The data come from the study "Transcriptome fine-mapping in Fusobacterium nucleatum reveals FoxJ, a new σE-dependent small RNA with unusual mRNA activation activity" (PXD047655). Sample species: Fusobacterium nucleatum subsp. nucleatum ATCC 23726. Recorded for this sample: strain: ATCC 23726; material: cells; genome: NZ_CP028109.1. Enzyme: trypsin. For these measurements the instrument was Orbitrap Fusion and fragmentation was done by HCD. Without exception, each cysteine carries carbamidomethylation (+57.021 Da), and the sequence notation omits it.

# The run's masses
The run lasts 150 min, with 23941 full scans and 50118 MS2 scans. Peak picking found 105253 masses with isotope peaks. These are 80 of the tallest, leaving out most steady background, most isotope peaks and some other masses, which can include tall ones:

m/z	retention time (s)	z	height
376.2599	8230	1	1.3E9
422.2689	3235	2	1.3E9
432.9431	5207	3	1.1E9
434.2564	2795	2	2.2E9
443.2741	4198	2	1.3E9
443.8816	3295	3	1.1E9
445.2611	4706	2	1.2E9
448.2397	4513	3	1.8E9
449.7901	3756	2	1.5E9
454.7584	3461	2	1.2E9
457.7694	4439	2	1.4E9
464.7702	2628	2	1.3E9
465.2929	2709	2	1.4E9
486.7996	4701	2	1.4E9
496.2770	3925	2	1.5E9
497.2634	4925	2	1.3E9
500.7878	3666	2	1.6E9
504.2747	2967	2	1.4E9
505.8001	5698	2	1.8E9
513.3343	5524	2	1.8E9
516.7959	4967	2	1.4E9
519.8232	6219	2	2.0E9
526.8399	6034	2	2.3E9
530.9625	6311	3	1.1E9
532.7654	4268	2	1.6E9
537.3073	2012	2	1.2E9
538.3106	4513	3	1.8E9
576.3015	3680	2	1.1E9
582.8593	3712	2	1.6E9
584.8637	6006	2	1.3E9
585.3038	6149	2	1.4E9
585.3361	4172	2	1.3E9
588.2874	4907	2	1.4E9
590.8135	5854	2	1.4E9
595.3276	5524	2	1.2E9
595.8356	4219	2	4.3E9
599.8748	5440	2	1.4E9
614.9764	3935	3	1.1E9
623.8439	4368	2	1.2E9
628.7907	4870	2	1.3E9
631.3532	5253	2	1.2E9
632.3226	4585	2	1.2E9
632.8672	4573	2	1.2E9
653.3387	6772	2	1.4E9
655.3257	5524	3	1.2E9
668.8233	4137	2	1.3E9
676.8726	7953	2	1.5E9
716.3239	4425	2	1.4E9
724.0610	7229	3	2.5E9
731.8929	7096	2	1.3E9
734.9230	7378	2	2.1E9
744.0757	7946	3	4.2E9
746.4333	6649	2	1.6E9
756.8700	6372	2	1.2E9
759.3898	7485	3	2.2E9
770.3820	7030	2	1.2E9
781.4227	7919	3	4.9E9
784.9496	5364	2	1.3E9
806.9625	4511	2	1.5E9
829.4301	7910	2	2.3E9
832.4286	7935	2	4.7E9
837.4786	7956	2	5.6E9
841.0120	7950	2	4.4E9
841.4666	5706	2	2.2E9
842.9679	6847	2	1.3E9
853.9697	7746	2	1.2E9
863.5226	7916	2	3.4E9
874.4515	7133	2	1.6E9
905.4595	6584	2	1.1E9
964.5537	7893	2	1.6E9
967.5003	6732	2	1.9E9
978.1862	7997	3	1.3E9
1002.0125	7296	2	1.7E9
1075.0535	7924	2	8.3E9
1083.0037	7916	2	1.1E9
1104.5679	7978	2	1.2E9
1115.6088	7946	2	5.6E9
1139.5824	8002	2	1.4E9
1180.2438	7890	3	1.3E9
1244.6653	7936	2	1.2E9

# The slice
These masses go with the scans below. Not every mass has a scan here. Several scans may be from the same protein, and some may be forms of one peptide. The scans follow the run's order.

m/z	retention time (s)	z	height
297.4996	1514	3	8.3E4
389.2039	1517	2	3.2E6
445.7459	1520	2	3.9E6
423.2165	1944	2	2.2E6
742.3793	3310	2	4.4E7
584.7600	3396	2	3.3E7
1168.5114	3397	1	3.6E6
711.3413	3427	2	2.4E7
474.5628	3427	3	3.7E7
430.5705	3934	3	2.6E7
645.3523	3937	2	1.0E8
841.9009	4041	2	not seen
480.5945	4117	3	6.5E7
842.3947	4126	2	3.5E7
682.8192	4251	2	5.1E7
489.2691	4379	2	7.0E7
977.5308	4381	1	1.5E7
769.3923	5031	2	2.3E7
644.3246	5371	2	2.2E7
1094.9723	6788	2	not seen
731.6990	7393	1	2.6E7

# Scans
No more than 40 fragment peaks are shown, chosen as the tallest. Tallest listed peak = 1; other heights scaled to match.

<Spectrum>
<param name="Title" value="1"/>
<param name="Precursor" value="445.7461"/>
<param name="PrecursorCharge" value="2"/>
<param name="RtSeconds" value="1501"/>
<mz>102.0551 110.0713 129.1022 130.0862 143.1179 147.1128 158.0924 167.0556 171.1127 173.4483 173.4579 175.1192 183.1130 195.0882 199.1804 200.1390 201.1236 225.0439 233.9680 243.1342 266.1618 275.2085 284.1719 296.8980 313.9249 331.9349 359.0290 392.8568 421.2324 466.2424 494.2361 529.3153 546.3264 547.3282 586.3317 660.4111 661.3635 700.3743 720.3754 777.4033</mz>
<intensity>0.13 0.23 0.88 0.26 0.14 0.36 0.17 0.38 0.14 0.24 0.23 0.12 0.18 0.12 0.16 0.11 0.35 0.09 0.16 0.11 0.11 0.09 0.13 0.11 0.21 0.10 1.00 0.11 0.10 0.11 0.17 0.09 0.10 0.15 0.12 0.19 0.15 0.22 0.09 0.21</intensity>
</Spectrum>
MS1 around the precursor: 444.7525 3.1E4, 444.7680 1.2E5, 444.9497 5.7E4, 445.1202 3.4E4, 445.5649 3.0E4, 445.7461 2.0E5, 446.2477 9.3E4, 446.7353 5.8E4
Rank 1: IGADLHHK (0.99)
Protein: ABC transporter, ATP-binding protein (HMPREF0397_0640, D5RBQ5)
Peaks accounted for: 110.0713: imm(H) | 129.1022: y1-H2O | 130.0862: y1-NH3 | 143.1179: a2 | 147.1128: y1 | 171.1127: b2 | 266.1618: y2-H2O | 284.1719: y2 | 421.2324: y3 | 720.3754: y6 | 777.4033: y7

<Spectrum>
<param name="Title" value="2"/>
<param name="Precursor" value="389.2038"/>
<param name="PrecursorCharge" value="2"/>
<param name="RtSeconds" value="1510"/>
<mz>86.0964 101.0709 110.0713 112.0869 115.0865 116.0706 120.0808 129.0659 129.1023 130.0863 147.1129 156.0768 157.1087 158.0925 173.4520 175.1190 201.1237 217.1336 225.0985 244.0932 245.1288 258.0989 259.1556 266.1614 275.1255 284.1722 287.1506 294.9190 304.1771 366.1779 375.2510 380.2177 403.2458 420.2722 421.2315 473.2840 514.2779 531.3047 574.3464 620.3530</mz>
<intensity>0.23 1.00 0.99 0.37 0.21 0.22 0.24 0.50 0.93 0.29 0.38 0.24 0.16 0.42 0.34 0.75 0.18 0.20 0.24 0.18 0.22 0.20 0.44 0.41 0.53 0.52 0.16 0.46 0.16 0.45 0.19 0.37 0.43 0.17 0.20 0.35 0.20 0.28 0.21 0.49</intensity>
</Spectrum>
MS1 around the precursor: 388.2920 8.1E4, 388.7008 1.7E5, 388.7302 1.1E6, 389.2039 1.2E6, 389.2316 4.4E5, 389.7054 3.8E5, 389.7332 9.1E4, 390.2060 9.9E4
Compared with scan 1, this peptide measures about 113.08 Da lighter. Shared peaks include that scan's y1, y2 and y3.
Rank 1: GADLHHK (0.98)
Protein: ABC transporter, ATP-binding protein (HMPREF0397_0640, D5RBQ5)
Peaks accounted for: 86.0964: imm(L/I) | 101.0709: a2 | 110.0713: imm(H) | 129.0659: b2 | 129.1023: y1-H2O | 130.0863: y1-NH3 | 147.1129: y1 | 244.0932: b3 | 266.1614: y2-H2O | 284.1722: y2 | 366.1779: int(DLH) | 421.2315: y3

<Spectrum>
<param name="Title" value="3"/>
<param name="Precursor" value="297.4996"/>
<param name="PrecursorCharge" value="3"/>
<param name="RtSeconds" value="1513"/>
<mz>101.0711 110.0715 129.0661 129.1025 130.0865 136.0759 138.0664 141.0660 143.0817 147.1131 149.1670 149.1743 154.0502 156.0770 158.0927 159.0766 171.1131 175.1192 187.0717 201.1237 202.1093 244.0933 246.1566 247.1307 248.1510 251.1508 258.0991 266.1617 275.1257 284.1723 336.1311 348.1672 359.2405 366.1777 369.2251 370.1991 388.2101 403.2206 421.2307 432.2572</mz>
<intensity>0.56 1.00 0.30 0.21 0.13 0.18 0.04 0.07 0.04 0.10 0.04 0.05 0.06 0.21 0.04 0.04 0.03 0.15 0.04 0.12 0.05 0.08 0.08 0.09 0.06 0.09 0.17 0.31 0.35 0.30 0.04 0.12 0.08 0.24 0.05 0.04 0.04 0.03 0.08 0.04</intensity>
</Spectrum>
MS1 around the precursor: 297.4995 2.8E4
The same neutral mass as scan 1, at another charge and at about the same time. The peaks in common include scan 1's b2, y1, y2 and y3.
Rank 1: IGADLHHK (0.98)
Protein: ABC transporter, ATP-binding protein (HMPREF0397_0640, D5RBQ5)
Peaks accounted for: 110.0715: imm(H) | 129.1025: y1-H2O | 130.0865: y1-NH3 | 147.1131: y1 | 171.1131: b2 | 244.0933: int(GAD) | 266.1617: y2-H2O | 284.1723: y2 | 366.1777: int(DLH) | 388.2101: int(LHH) | 403.2206: y3-H2O | 421.2307: y3

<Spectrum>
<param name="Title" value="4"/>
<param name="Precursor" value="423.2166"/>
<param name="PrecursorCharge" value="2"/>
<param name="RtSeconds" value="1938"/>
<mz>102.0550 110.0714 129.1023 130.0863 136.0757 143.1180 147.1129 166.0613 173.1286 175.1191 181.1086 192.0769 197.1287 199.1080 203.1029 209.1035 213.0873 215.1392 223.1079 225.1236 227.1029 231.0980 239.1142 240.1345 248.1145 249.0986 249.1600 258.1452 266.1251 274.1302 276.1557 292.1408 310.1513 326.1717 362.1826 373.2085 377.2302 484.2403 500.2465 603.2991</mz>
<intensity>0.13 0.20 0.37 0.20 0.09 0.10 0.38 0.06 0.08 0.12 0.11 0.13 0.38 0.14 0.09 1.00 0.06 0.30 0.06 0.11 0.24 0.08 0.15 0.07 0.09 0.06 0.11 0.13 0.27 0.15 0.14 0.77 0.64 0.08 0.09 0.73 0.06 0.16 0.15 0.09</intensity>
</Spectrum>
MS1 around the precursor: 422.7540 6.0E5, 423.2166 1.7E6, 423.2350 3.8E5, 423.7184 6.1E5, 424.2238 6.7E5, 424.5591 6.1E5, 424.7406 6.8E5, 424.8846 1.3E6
Rank 1: ELTEPEK (0.99)
Protein: ABC transporter, ATP-binding protein (HMPREF0397_0640, D5RBQ5)
Peaks accounted for: 102.0550: a1 | 129.1023: y1-H2O | 130.0863: y1-NH3 | 147.1129: y1 | 215.1392: a2 | 225.1236: b2-H2O | 258.1452: y2-H2O | 276.1557: y2 | 326.1717: b3-H2O | 373.2085: y3 | 484.2403: y4-H2O | 603.2991: y5

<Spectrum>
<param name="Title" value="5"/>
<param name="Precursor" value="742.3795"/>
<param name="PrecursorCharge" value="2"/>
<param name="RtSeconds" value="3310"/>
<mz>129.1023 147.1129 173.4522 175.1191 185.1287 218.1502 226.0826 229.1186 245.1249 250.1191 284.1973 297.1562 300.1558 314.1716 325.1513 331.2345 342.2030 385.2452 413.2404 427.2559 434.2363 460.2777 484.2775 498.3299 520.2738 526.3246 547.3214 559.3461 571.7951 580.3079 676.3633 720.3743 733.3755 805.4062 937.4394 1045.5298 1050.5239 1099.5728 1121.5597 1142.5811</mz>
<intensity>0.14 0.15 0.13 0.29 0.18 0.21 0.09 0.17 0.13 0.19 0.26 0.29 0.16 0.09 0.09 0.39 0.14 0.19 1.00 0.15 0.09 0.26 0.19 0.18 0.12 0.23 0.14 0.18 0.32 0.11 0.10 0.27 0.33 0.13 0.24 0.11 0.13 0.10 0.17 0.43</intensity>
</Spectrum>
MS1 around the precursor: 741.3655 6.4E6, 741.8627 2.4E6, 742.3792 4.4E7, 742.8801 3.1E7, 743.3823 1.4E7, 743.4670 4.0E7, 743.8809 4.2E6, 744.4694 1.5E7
Rank 1: no reliable match

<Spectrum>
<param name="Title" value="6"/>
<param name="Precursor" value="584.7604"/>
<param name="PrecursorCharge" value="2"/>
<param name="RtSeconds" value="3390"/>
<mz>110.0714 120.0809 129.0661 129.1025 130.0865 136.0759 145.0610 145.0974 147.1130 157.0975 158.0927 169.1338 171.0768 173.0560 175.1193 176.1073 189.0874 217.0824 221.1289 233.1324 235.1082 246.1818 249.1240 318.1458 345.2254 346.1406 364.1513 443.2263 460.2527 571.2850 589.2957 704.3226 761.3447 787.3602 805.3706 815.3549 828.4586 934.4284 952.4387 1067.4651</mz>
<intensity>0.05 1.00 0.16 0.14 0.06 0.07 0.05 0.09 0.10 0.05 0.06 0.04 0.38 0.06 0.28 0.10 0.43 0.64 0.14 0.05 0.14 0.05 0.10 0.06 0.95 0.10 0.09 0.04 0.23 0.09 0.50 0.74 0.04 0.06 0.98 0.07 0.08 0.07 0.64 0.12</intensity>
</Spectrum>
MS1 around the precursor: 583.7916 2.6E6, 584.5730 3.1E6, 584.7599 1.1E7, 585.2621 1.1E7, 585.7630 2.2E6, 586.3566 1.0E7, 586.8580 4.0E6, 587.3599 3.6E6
Rank 1: TDFTDEDGIR (0.99)
Protein: ABC transporter, ATP-binding protein (HMPREF0397_0640, D5RBQ5)
Peaks accounted for: 120.0809: imm(F) | 145.0610: int(DG-CO) | 158.0927: y1-NH3 | 173.0560: int(DG) | 175.1193: y1 | 189.0874: a2 | 217.0824: b2 | 221.1289: int(FT-CO) | 249.1240: int(FT) | 345.2254: y3 | 346.1406: b3-H2O | 364.1513: b3 | 443.2263: y4-NH3 | 460.2527: y4 | 571.2850: y5-H2O | 589.2957: y5 | 704.3226: y6 | 787.3602: y7-H2O | 805.3706: y7 | 934.4284: y8-H2O | 952.4387: y8 | 1067.4651: y9

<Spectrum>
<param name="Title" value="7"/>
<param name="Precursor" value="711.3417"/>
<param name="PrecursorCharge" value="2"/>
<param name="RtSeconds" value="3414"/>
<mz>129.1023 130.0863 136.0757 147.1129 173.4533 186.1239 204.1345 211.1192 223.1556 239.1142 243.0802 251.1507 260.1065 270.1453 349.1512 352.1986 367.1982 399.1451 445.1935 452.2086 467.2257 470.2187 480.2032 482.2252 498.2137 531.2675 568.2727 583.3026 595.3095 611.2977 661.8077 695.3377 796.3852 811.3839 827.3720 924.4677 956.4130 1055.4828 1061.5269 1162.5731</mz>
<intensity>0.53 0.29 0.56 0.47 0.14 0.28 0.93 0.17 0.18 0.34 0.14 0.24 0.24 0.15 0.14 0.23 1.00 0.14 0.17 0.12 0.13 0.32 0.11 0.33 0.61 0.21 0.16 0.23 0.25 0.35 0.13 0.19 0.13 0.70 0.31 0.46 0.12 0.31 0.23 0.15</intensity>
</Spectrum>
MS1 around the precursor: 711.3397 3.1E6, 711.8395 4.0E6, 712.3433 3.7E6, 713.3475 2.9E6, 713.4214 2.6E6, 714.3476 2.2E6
Rank 1: VCTHITDIDYGK (0.99)
Protein: ABC transporter, ATP-binding protein (HMPREF0397_0640, D5RBQ5)
Peaks accounted for: 129.1023: y1-H2O | 130.0863: y1-NH3 | 136.0757: imm(Y) | 147.1129: y1 | 186.1239: y2-H2O | 204.1345: y2 | 211.1192: int(TH-CO) | 223.1556: int(HI-CO) | 239.1142: int(TH) | 251.1507: int(HI) | 260.1065: b2 | 352.1986: int(THI) | 367.1982: y3 | 399.1451: int(CTH) | 445.1935: int(TDID) | 467.2257: int(HITD) | 470.2187: a4 | 480.2032: b4-H2O | 482.2252: y4 | 498.2137: b4 | 531.2675: y9++ | 583.3026: a5 | 595.3095: y5 | 611.2977: b5 | 661.8077: y11++ | 811.3839: y7 | 827.3720: b7 | 924.4677: y8 | 1055.4828: b9 | 1061.5269: y9 | 1162.5731: y10

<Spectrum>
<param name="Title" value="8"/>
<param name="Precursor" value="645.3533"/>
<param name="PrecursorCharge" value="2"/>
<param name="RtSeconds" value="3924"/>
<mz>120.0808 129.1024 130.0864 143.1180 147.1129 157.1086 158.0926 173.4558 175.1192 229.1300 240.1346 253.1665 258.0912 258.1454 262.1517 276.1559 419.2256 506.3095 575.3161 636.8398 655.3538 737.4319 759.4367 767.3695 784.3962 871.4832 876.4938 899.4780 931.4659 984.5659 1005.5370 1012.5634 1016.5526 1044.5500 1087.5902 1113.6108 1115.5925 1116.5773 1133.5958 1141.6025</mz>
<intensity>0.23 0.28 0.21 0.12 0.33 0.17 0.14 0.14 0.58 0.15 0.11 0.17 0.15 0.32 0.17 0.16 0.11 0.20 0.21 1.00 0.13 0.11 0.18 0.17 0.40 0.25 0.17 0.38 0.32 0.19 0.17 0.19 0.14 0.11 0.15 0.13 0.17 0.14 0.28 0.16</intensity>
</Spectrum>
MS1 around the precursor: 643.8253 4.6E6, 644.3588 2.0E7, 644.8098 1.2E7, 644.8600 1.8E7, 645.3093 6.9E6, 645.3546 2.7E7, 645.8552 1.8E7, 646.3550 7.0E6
Rank 1: RQELQEFIAR (0.99)
Protein: ABC transporter, ATP-binding protein (HMPREF0397_0640, D5RBQ5)
Peaks accounted for: 120.0808: imm(F) | 157.1086: y1-H2O | 158.0926: y1-NH3 | 175.1192: y1 | 229.1300: y2-NH3 | 506.3095: y4 | 636.8398: precursor-NH3++ | 655.3538: b5 | 767.3695: b6-NH3 | 784.3962: b6 | 876.4938: y7 | 931.4659: b7 | 1005.5370: y8 | 1016.5526: a8 | 1044.5500: b8 | 1087.5902: a9 | 1115.5925: b9 | 1116.5773: y9-NH3 | 1133.5958: y9

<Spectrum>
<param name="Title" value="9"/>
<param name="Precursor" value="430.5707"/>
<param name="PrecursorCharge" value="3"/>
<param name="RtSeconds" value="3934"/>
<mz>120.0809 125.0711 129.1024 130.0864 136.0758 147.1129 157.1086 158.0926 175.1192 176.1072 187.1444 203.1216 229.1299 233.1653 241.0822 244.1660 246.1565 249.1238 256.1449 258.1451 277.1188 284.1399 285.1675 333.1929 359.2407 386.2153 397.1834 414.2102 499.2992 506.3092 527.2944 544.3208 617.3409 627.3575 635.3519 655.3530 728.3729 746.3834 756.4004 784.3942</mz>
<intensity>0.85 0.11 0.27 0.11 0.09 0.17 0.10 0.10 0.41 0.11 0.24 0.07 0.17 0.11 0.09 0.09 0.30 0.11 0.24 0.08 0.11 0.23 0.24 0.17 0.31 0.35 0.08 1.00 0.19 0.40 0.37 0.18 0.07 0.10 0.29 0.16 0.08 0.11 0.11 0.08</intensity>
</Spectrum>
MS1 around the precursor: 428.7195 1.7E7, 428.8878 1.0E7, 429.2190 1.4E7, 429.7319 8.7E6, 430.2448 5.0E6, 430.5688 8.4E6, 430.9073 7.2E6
Same neutral mass as scan 8, at another charge and at about the same time. Recurring here: scan 8's b5, b6, y1 and y4.
Rank 1: RQELQEFIAR (0.99)
Protein: ABC transporter, ATP-binding protein (HMPREF0397_0640, D5RBQ5)
Peaks accounted for: 120.0809: imm(F) | 157.1086: y1-H2O | 158.0926: y1-NH3 | 175.1192: y1 | 229.1299: y2-NH3 | 246.1565: y2 | 249.1238: int(EF-CO) | 277.1188: int(EF) | 285.1675: b2 | 359.2407: y3 | 386.2153: a3 | 397.1834: b3-NH3 | 414.2102: b3 | 499.2992: a4 | 506.3092: y4 | 527.2944: b4 | 617.3409: y5-H2O | 627.3575: a5 | 635.3519: y5 | 655.3530: b5 | 746.3834: y6-NH3 | 756.4004: a6 | 784.3942: b6

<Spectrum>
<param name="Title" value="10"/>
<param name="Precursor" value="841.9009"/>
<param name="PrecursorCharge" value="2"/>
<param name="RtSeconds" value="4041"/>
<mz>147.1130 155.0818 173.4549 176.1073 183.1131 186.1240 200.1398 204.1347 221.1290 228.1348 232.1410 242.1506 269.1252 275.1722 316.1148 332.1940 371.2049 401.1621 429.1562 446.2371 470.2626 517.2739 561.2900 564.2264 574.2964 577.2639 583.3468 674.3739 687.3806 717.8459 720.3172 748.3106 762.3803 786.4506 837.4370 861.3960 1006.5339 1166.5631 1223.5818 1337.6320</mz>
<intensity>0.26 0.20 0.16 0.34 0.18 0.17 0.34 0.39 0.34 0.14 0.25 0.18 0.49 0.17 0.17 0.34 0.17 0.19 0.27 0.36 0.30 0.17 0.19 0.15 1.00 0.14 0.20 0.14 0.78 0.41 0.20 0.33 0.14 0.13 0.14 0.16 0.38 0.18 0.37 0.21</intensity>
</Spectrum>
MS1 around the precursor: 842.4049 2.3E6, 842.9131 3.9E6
Rank 1: FTPGNCYGVIGANGAGK (0.99)
Protein: ABC transporter, ATP-binding protein (HMPREF0397_0640, D5RBQ5)
Peaks accounted for: 147.1130: y1 | 155.0818: int(PG) | 186.1240: y2-H2O | 204.1347: y2 | 221.1290: a2 | 242.1506: int(IGA) | 269.1252: int(PGN) | 275.1722: y3 | 332.1940: y4 | 429.1562: int(PGNC) | 446.2371: y5 | 517.2739: y6 | 574.2964: y7 | 687.3806: y8 | 717.8459: y15++ | 786.4506: y9 | 1006.5339: y11 | 1166.5631: y12 | 1337.6320: y14

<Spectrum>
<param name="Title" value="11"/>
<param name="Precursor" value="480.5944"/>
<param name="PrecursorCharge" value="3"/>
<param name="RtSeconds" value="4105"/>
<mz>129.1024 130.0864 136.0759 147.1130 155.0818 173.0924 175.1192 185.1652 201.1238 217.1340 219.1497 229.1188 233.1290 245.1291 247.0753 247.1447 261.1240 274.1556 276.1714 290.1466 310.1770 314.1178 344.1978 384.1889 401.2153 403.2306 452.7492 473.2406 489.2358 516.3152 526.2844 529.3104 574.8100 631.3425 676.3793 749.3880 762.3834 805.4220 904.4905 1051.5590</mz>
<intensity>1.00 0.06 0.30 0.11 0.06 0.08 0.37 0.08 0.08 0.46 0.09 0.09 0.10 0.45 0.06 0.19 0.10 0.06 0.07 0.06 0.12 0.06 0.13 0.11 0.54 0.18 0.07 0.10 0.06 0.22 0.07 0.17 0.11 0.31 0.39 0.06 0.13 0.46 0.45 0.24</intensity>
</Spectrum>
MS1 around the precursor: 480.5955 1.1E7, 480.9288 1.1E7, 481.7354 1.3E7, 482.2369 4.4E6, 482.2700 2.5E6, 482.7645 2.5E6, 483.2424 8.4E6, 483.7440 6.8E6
Rank 1: KYPFVEFKPER (0.99)
Protein: ABC transporter, ATP-binding protein (HMPREF0397_0640, D5RBQ5)
Peaks accounted for: 136.0759: imm(Y) | 175.1192: y1 | 201.1238: int(VE-CO) | 217.1340: int(PF-CO) | 219.1497: int(FV-CO) | 229.1188: int(VE) | 233.1290: int(YP-CO) | 245.1291: int(PF) | 247.1447: int(FV) | 261.1240: int(YP) | 274.1556: b2-H2O | 276.1714: int(FK) | 344.1978: int(PFV) | 384.1889: y3-NH3 | 401.2153: y3 | 452.7492: y7++ | 473.2406: int(PFVE) | 526.2844: y8++ | 529.3104: y4 | 574.8100: y9++ | 676.3793: y5 | 805.4220: y6 | 904.4905: y7 | 1051.5590: y8

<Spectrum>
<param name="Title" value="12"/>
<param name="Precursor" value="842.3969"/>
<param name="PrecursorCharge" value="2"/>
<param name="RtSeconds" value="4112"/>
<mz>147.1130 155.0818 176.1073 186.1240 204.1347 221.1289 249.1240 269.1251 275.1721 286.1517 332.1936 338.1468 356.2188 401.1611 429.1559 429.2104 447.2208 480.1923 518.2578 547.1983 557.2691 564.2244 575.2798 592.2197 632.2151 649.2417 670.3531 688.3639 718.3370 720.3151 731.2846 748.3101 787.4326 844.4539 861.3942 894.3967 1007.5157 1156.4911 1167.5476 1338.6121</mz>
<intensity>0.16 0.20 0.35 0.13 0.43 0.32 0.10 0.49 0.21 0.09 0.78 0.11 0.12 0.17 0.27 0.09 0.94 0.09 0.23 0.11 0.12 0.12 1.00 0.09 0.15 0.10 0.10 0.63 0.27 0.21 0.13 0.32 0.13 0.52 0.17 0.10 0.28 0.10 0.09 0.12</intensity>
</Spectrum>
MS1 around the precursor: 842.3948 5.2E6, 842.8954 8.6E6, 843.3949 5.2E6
Compared with scan 10, this peptide measures about 0.99 Da heavier. The peaks in common include that scan's y1, y2, y3 and y4. Shifted by that mass: that scan's y5 to 447.2208, y6 to 518.2578, y7 to 575.2798, y8 to 688.3639, y9 to 787.4326.
Rank 1: FTPGNCYGVIGAN[Deamidated]GAGK (0.99)
Protein: ABC transporter, ATP-binding protein (HMPREF0397_0640, D5RBQ5)
Peaks accounted for: 147.1130: y1 | 155.0818: int(PG) | 186.1240: y2-H2O | 204.1347: y2 | 221.1289: a2 | 249.1240: b2 | 269.1251: int(PGN) | 275.1721: y3 | 332.1936: y4 | 429.1559: int(PGNC) | 447.2208: y5 | 480.1923: int(CYGV) | 518.2578: y6 | 575.2798: y7 | 592.2197: int(PGNCY) | 649.2417: int(PGNCYG) | 688.3639: y8 | 718.3370: y15++ | 787.4326: y9 | 844.4539: y10 | 1007.5157: y11 | 1167.5476: y12 | 1338.6121: y14

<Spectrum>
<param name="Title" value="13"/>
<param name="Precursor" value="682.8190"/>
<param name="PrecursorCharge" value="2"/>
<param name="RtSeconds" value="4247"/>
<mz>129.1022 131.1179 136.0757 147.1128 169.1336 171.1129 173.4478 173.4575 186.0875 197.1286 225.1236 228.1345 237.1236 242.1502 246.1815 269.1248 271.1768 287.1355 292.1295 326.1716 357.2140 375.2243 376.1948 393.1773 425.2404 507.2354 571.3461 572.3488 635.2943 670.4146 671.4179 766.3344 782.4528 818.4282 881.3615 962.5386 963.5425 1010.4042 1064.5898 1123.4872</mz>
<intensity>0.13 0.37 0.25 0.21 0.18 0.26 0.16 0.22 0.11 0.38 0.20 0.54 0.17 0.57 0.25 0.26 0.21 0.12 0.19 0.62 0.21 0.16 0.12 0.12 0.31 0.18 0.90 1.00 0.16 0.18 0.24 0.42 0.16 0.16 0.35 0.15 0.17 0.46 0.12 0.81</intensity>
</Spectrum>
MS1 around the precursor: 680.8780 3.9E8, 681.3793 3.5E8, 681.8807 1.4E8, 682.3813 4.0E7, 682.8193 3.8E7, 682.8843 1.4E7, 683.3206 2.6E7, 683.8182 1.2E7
Rank 1: LQLEDMQMSNR (0.99)
Protein: ABC transporter, ATP-binding protein (HMPREF0397_0640, D5RBQ5)
Peaks accounted for: 225.1236: b2-NH3 | 242.1502: b2 | 376.1948: y3 | 507.2354: y4 | 635.2943: y5 | 766.3344: y6 | 881.3615: y7 | 1010.4042: y8 | 1123.4872: y9

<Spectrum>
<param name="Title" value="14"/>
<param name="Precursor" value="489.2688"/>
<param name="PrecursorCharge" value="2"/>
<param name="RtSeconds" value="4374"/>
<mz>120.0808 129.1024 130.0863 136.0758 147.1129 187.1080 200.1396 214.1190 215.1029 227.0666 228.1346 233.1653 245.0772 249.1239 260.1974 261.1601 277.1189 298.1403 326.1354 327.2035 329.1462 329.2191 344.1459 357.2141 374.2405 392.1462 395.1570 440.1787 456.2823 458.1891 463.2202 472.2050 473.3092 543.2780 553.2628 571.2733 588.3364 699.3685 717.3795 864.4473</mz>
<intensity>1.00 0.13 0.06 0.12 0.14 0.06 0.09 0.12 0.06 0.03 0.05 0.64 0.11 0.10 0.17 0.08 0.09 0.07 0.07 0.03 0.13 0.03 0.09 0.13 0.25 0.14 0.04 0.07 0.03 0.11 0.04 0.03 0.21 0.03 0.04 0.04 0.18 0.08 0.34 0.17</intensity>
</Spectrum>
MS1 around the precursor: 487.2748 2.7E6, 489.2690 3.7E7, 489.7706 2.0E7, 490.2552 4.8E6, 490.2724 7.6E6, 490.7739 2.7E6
Rank 1: LFEDVNLK (0.99)
Protein: ABC transporter, ATP-binding protein (HMPREF0397_0640, D5RBQ5)
Peaks accounted for: 120.0808: imm(F) | 129.1024: y1-H2O | 130.0863: y1-NH3 | 147.1129: y1 | 187.1080: int(DV-CO) | 200.1396: int(NL-CO) | 214.1190: int(VN) | 215.1029: int(DV) | 227.0666: int(ED-H2O) | 228.1346: int(NL) | 233.1653: a2 | 245.0772: int(ED) | 249.1239: int(FE-CO) | 260.1974: y2 | 261.1601: b2 | 277.1189: int(FE) | 326.1354: int(EDV-H2O) | 327.2035: int(VNL) | 329.1462: int(DVN) | 344.1459: int(EDV) | 357.2141: y3-NH3 | 374.2405: y3 | 392.1462: int(FED) | 456.2823: y4-NH3 | 458.1891: int(EDVN) | 473.3092: y4 | 588.3364: y5 | 699.3685: y6-H2O | 717.3795: y6 | 864.4473: y7

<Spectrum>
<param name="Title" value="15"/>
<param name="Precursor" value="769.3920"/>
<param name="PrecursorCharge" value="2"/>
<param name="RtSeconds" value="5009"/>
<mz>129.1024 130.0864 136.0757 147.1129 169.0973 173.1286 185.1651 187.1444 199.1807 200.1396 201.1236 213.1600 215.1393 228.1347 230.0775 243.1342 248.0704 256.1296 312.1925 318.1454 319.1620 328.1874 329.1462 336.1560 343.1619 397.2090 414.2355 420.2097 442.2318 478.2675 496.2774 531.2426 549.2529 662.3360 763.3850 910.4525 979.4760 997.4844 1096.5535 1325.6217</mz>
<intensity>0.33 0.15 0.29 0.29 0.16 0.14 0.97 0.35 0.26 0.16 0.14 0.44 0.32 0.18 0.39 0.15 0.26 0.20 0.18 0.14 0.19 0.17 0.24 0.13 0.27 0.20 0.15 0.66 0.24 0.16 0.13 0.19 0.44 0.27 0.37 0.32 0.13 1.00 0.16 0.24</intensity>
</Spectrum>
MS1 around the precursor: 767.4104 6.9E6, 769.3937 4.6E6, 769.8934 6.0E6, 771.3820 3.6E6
Rank 1: VLDNVSFTIETGDK (0.99)
Protein: ABC transporter, ATP-binding protein (HMPREF0397_0640, D5RBQ5)
Peaks accounted for: 129.1024: y1-H2O | 130.0864: y1-NH3 | 147.1129: y1 | 185.1651: a2 | 187.1444: int(TI-CO) | 213.1600: b2 | 215.1393: int(TI) | 230.0775: int(DN) | 243.1342: int(IE) | 318.1454: int(SFT-H2O) | 319.1620: y3 | 328.1874: b3 | 329.1462: int(DNV) | 336.1560: int(SFT) | 343.1619: int(LDN) | 414.2355: a4 | 420.2097: y4 | 442.2318: b4 | 531.2426: y5-H2O | 549.2529: y5 | 662.3360: y6 | 763.3850: y7 | 910.4525: y8 | 979.4760: y9-H2O | 997.4844: y9 | 1096.5535: y10 | 1325.6217: y12

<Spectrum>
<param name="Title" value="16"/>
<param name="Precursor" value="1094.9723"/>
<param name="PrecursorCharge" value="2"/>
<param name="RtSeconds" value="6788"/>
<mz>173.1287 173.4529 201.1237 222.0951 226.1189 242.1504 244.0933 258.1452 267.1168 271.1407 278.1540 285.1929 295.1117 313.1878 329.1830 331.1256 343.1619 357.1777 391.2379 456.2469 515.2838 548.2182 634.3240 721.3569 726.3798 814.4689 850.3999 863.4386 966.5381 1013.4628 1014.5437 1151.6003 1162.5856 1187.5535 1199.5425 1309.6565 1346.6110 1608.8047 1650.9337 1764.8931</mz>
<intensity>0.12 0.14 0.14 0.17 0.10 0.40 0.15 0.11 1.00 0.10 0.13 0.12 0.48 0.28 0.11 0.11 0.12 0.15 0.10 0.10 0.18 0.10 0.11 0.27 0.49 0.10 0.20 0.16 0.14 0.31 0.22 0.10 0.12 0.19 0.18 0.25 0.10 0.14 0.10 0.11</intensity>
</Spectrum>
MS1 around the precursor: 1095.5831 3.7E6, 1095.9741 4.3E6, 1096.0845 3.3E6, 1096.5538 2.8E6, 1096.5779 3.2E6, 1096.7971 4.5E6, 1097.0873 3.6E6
Rank 1: MYVGNYDFWYESNELMK (0.99)
Protein: ABC transporter, ATP-binding protein (HMPREF0397_0640, D5RBQ5)
Peaks accounted for: 267.1168: a2 | 271.1407: int(VGN) | 278.1540: y2 | 295.1117: b2 | 331.1256: int(ESN) | 357.1777: int(NEL) | 391.2379: y3 | 548.2182: b5-NH3 | 634.3240: y5 | 721.3569: y6 | 850.3999: y7 | 1013.4628: y8 | 1199.5425: y9 | 1346.6110: y10
Probably co-isolated: AGLAIGVDAIFAEVHPNPAEAK, charge 2, m/z 1095.58; its peaks: 242.1504: b3 | 313.1878: b4 | 515.2838: y5 | 726.3798: y7 | 863.4386: y8 | 1162.5856: y11 | 1309.6565: y12 | 1608.8047: y15 | 1764.8931: y17

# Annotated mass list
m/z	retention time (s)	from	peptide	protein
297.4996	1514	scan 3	IGADLHHK	ABC transporter, ATP-binding protein (D5RBQ5)
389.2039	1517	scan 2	GADLHHK	ABC transporter, ATP-binding protein (D5RBQ5)
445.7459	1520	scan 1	IGADLHHK	ABC transporter, ATP-binding protein (D5RBQ5)
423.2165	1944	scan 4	ELTEPEK	ABC transporter, ATP-binding protein (D5RBQ5)
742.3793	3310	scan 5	unassigned	-
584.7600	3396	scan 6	TDFTDEDGIR	ABC transporter, ATP-binding protein (D5RBQ5)
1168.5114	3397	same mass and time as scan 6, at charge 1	TDFTDEDGIR	ABC transporter, ATP-binding protein (D5RBQ5)
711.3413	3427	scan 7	VCTHITDIDYGK	ABC transporter, ATP-binding protein (D5RBQ5)
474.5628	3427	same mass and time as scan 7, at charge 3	VCTHITDIDYGK	ABC transporter, ATP-binding protein (D5RBQ5)
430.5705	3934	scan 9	RQELQEFIAR	ABC transporter, ATP-binding protein (D5RBQ5)
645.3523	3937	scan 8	RQELQEFIAR	ABC transporter, ATP-binding protein (D5RBQ5)
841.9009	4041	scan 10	FTPGNCYGVIGANGAGK	ABC transporter, ATP-binding protein (D5RBQ5)
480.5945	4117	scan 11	KYPFVEFKPER	ABC transporter, ATP-binding protein (D5RBQ5)
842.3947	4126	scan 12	FTPGNCYGVIGAN[Deamidated]GAGK	ABC transporter, ATP-binding protein (D5RBQ5)
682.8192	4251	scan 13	LQLEDMQMSNR	ABC transporter, ATP-binding protein (D5RBQ5)
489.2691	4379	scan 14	LFEDVNLK	ABC transporter, ATP-binding protein (D5RBQ5)
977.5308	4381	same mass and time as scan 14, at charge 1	LFEDVNLK	ABC transporter, ATP-binding protein (D5RBQ5)
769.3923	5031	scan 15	VLDNVSFTIETGDK	ABC transporter, ATP-binding protein (D5RBQ5)
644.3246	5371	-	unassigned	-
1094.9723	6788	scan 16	MYVGNYDFWYESNELMK	ABC transporter, ATP-binding protein (D5RBQ5)
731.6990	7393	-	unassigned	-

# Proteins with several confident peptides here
- Scans 1, 2, 3, 4, 6, 7, 8, 9, 10, 11, 12, 13, 14, 15 and 16: 12 peptides of ABC transporter, ATP-binding protein (HMPREF0397_0640, D5RBQ5). These scans cover residues 16-40, 106-115, 144-151, 155-161, 219-230, 233-249, 263-272, 293-314 and 335-348 of its 539 residues.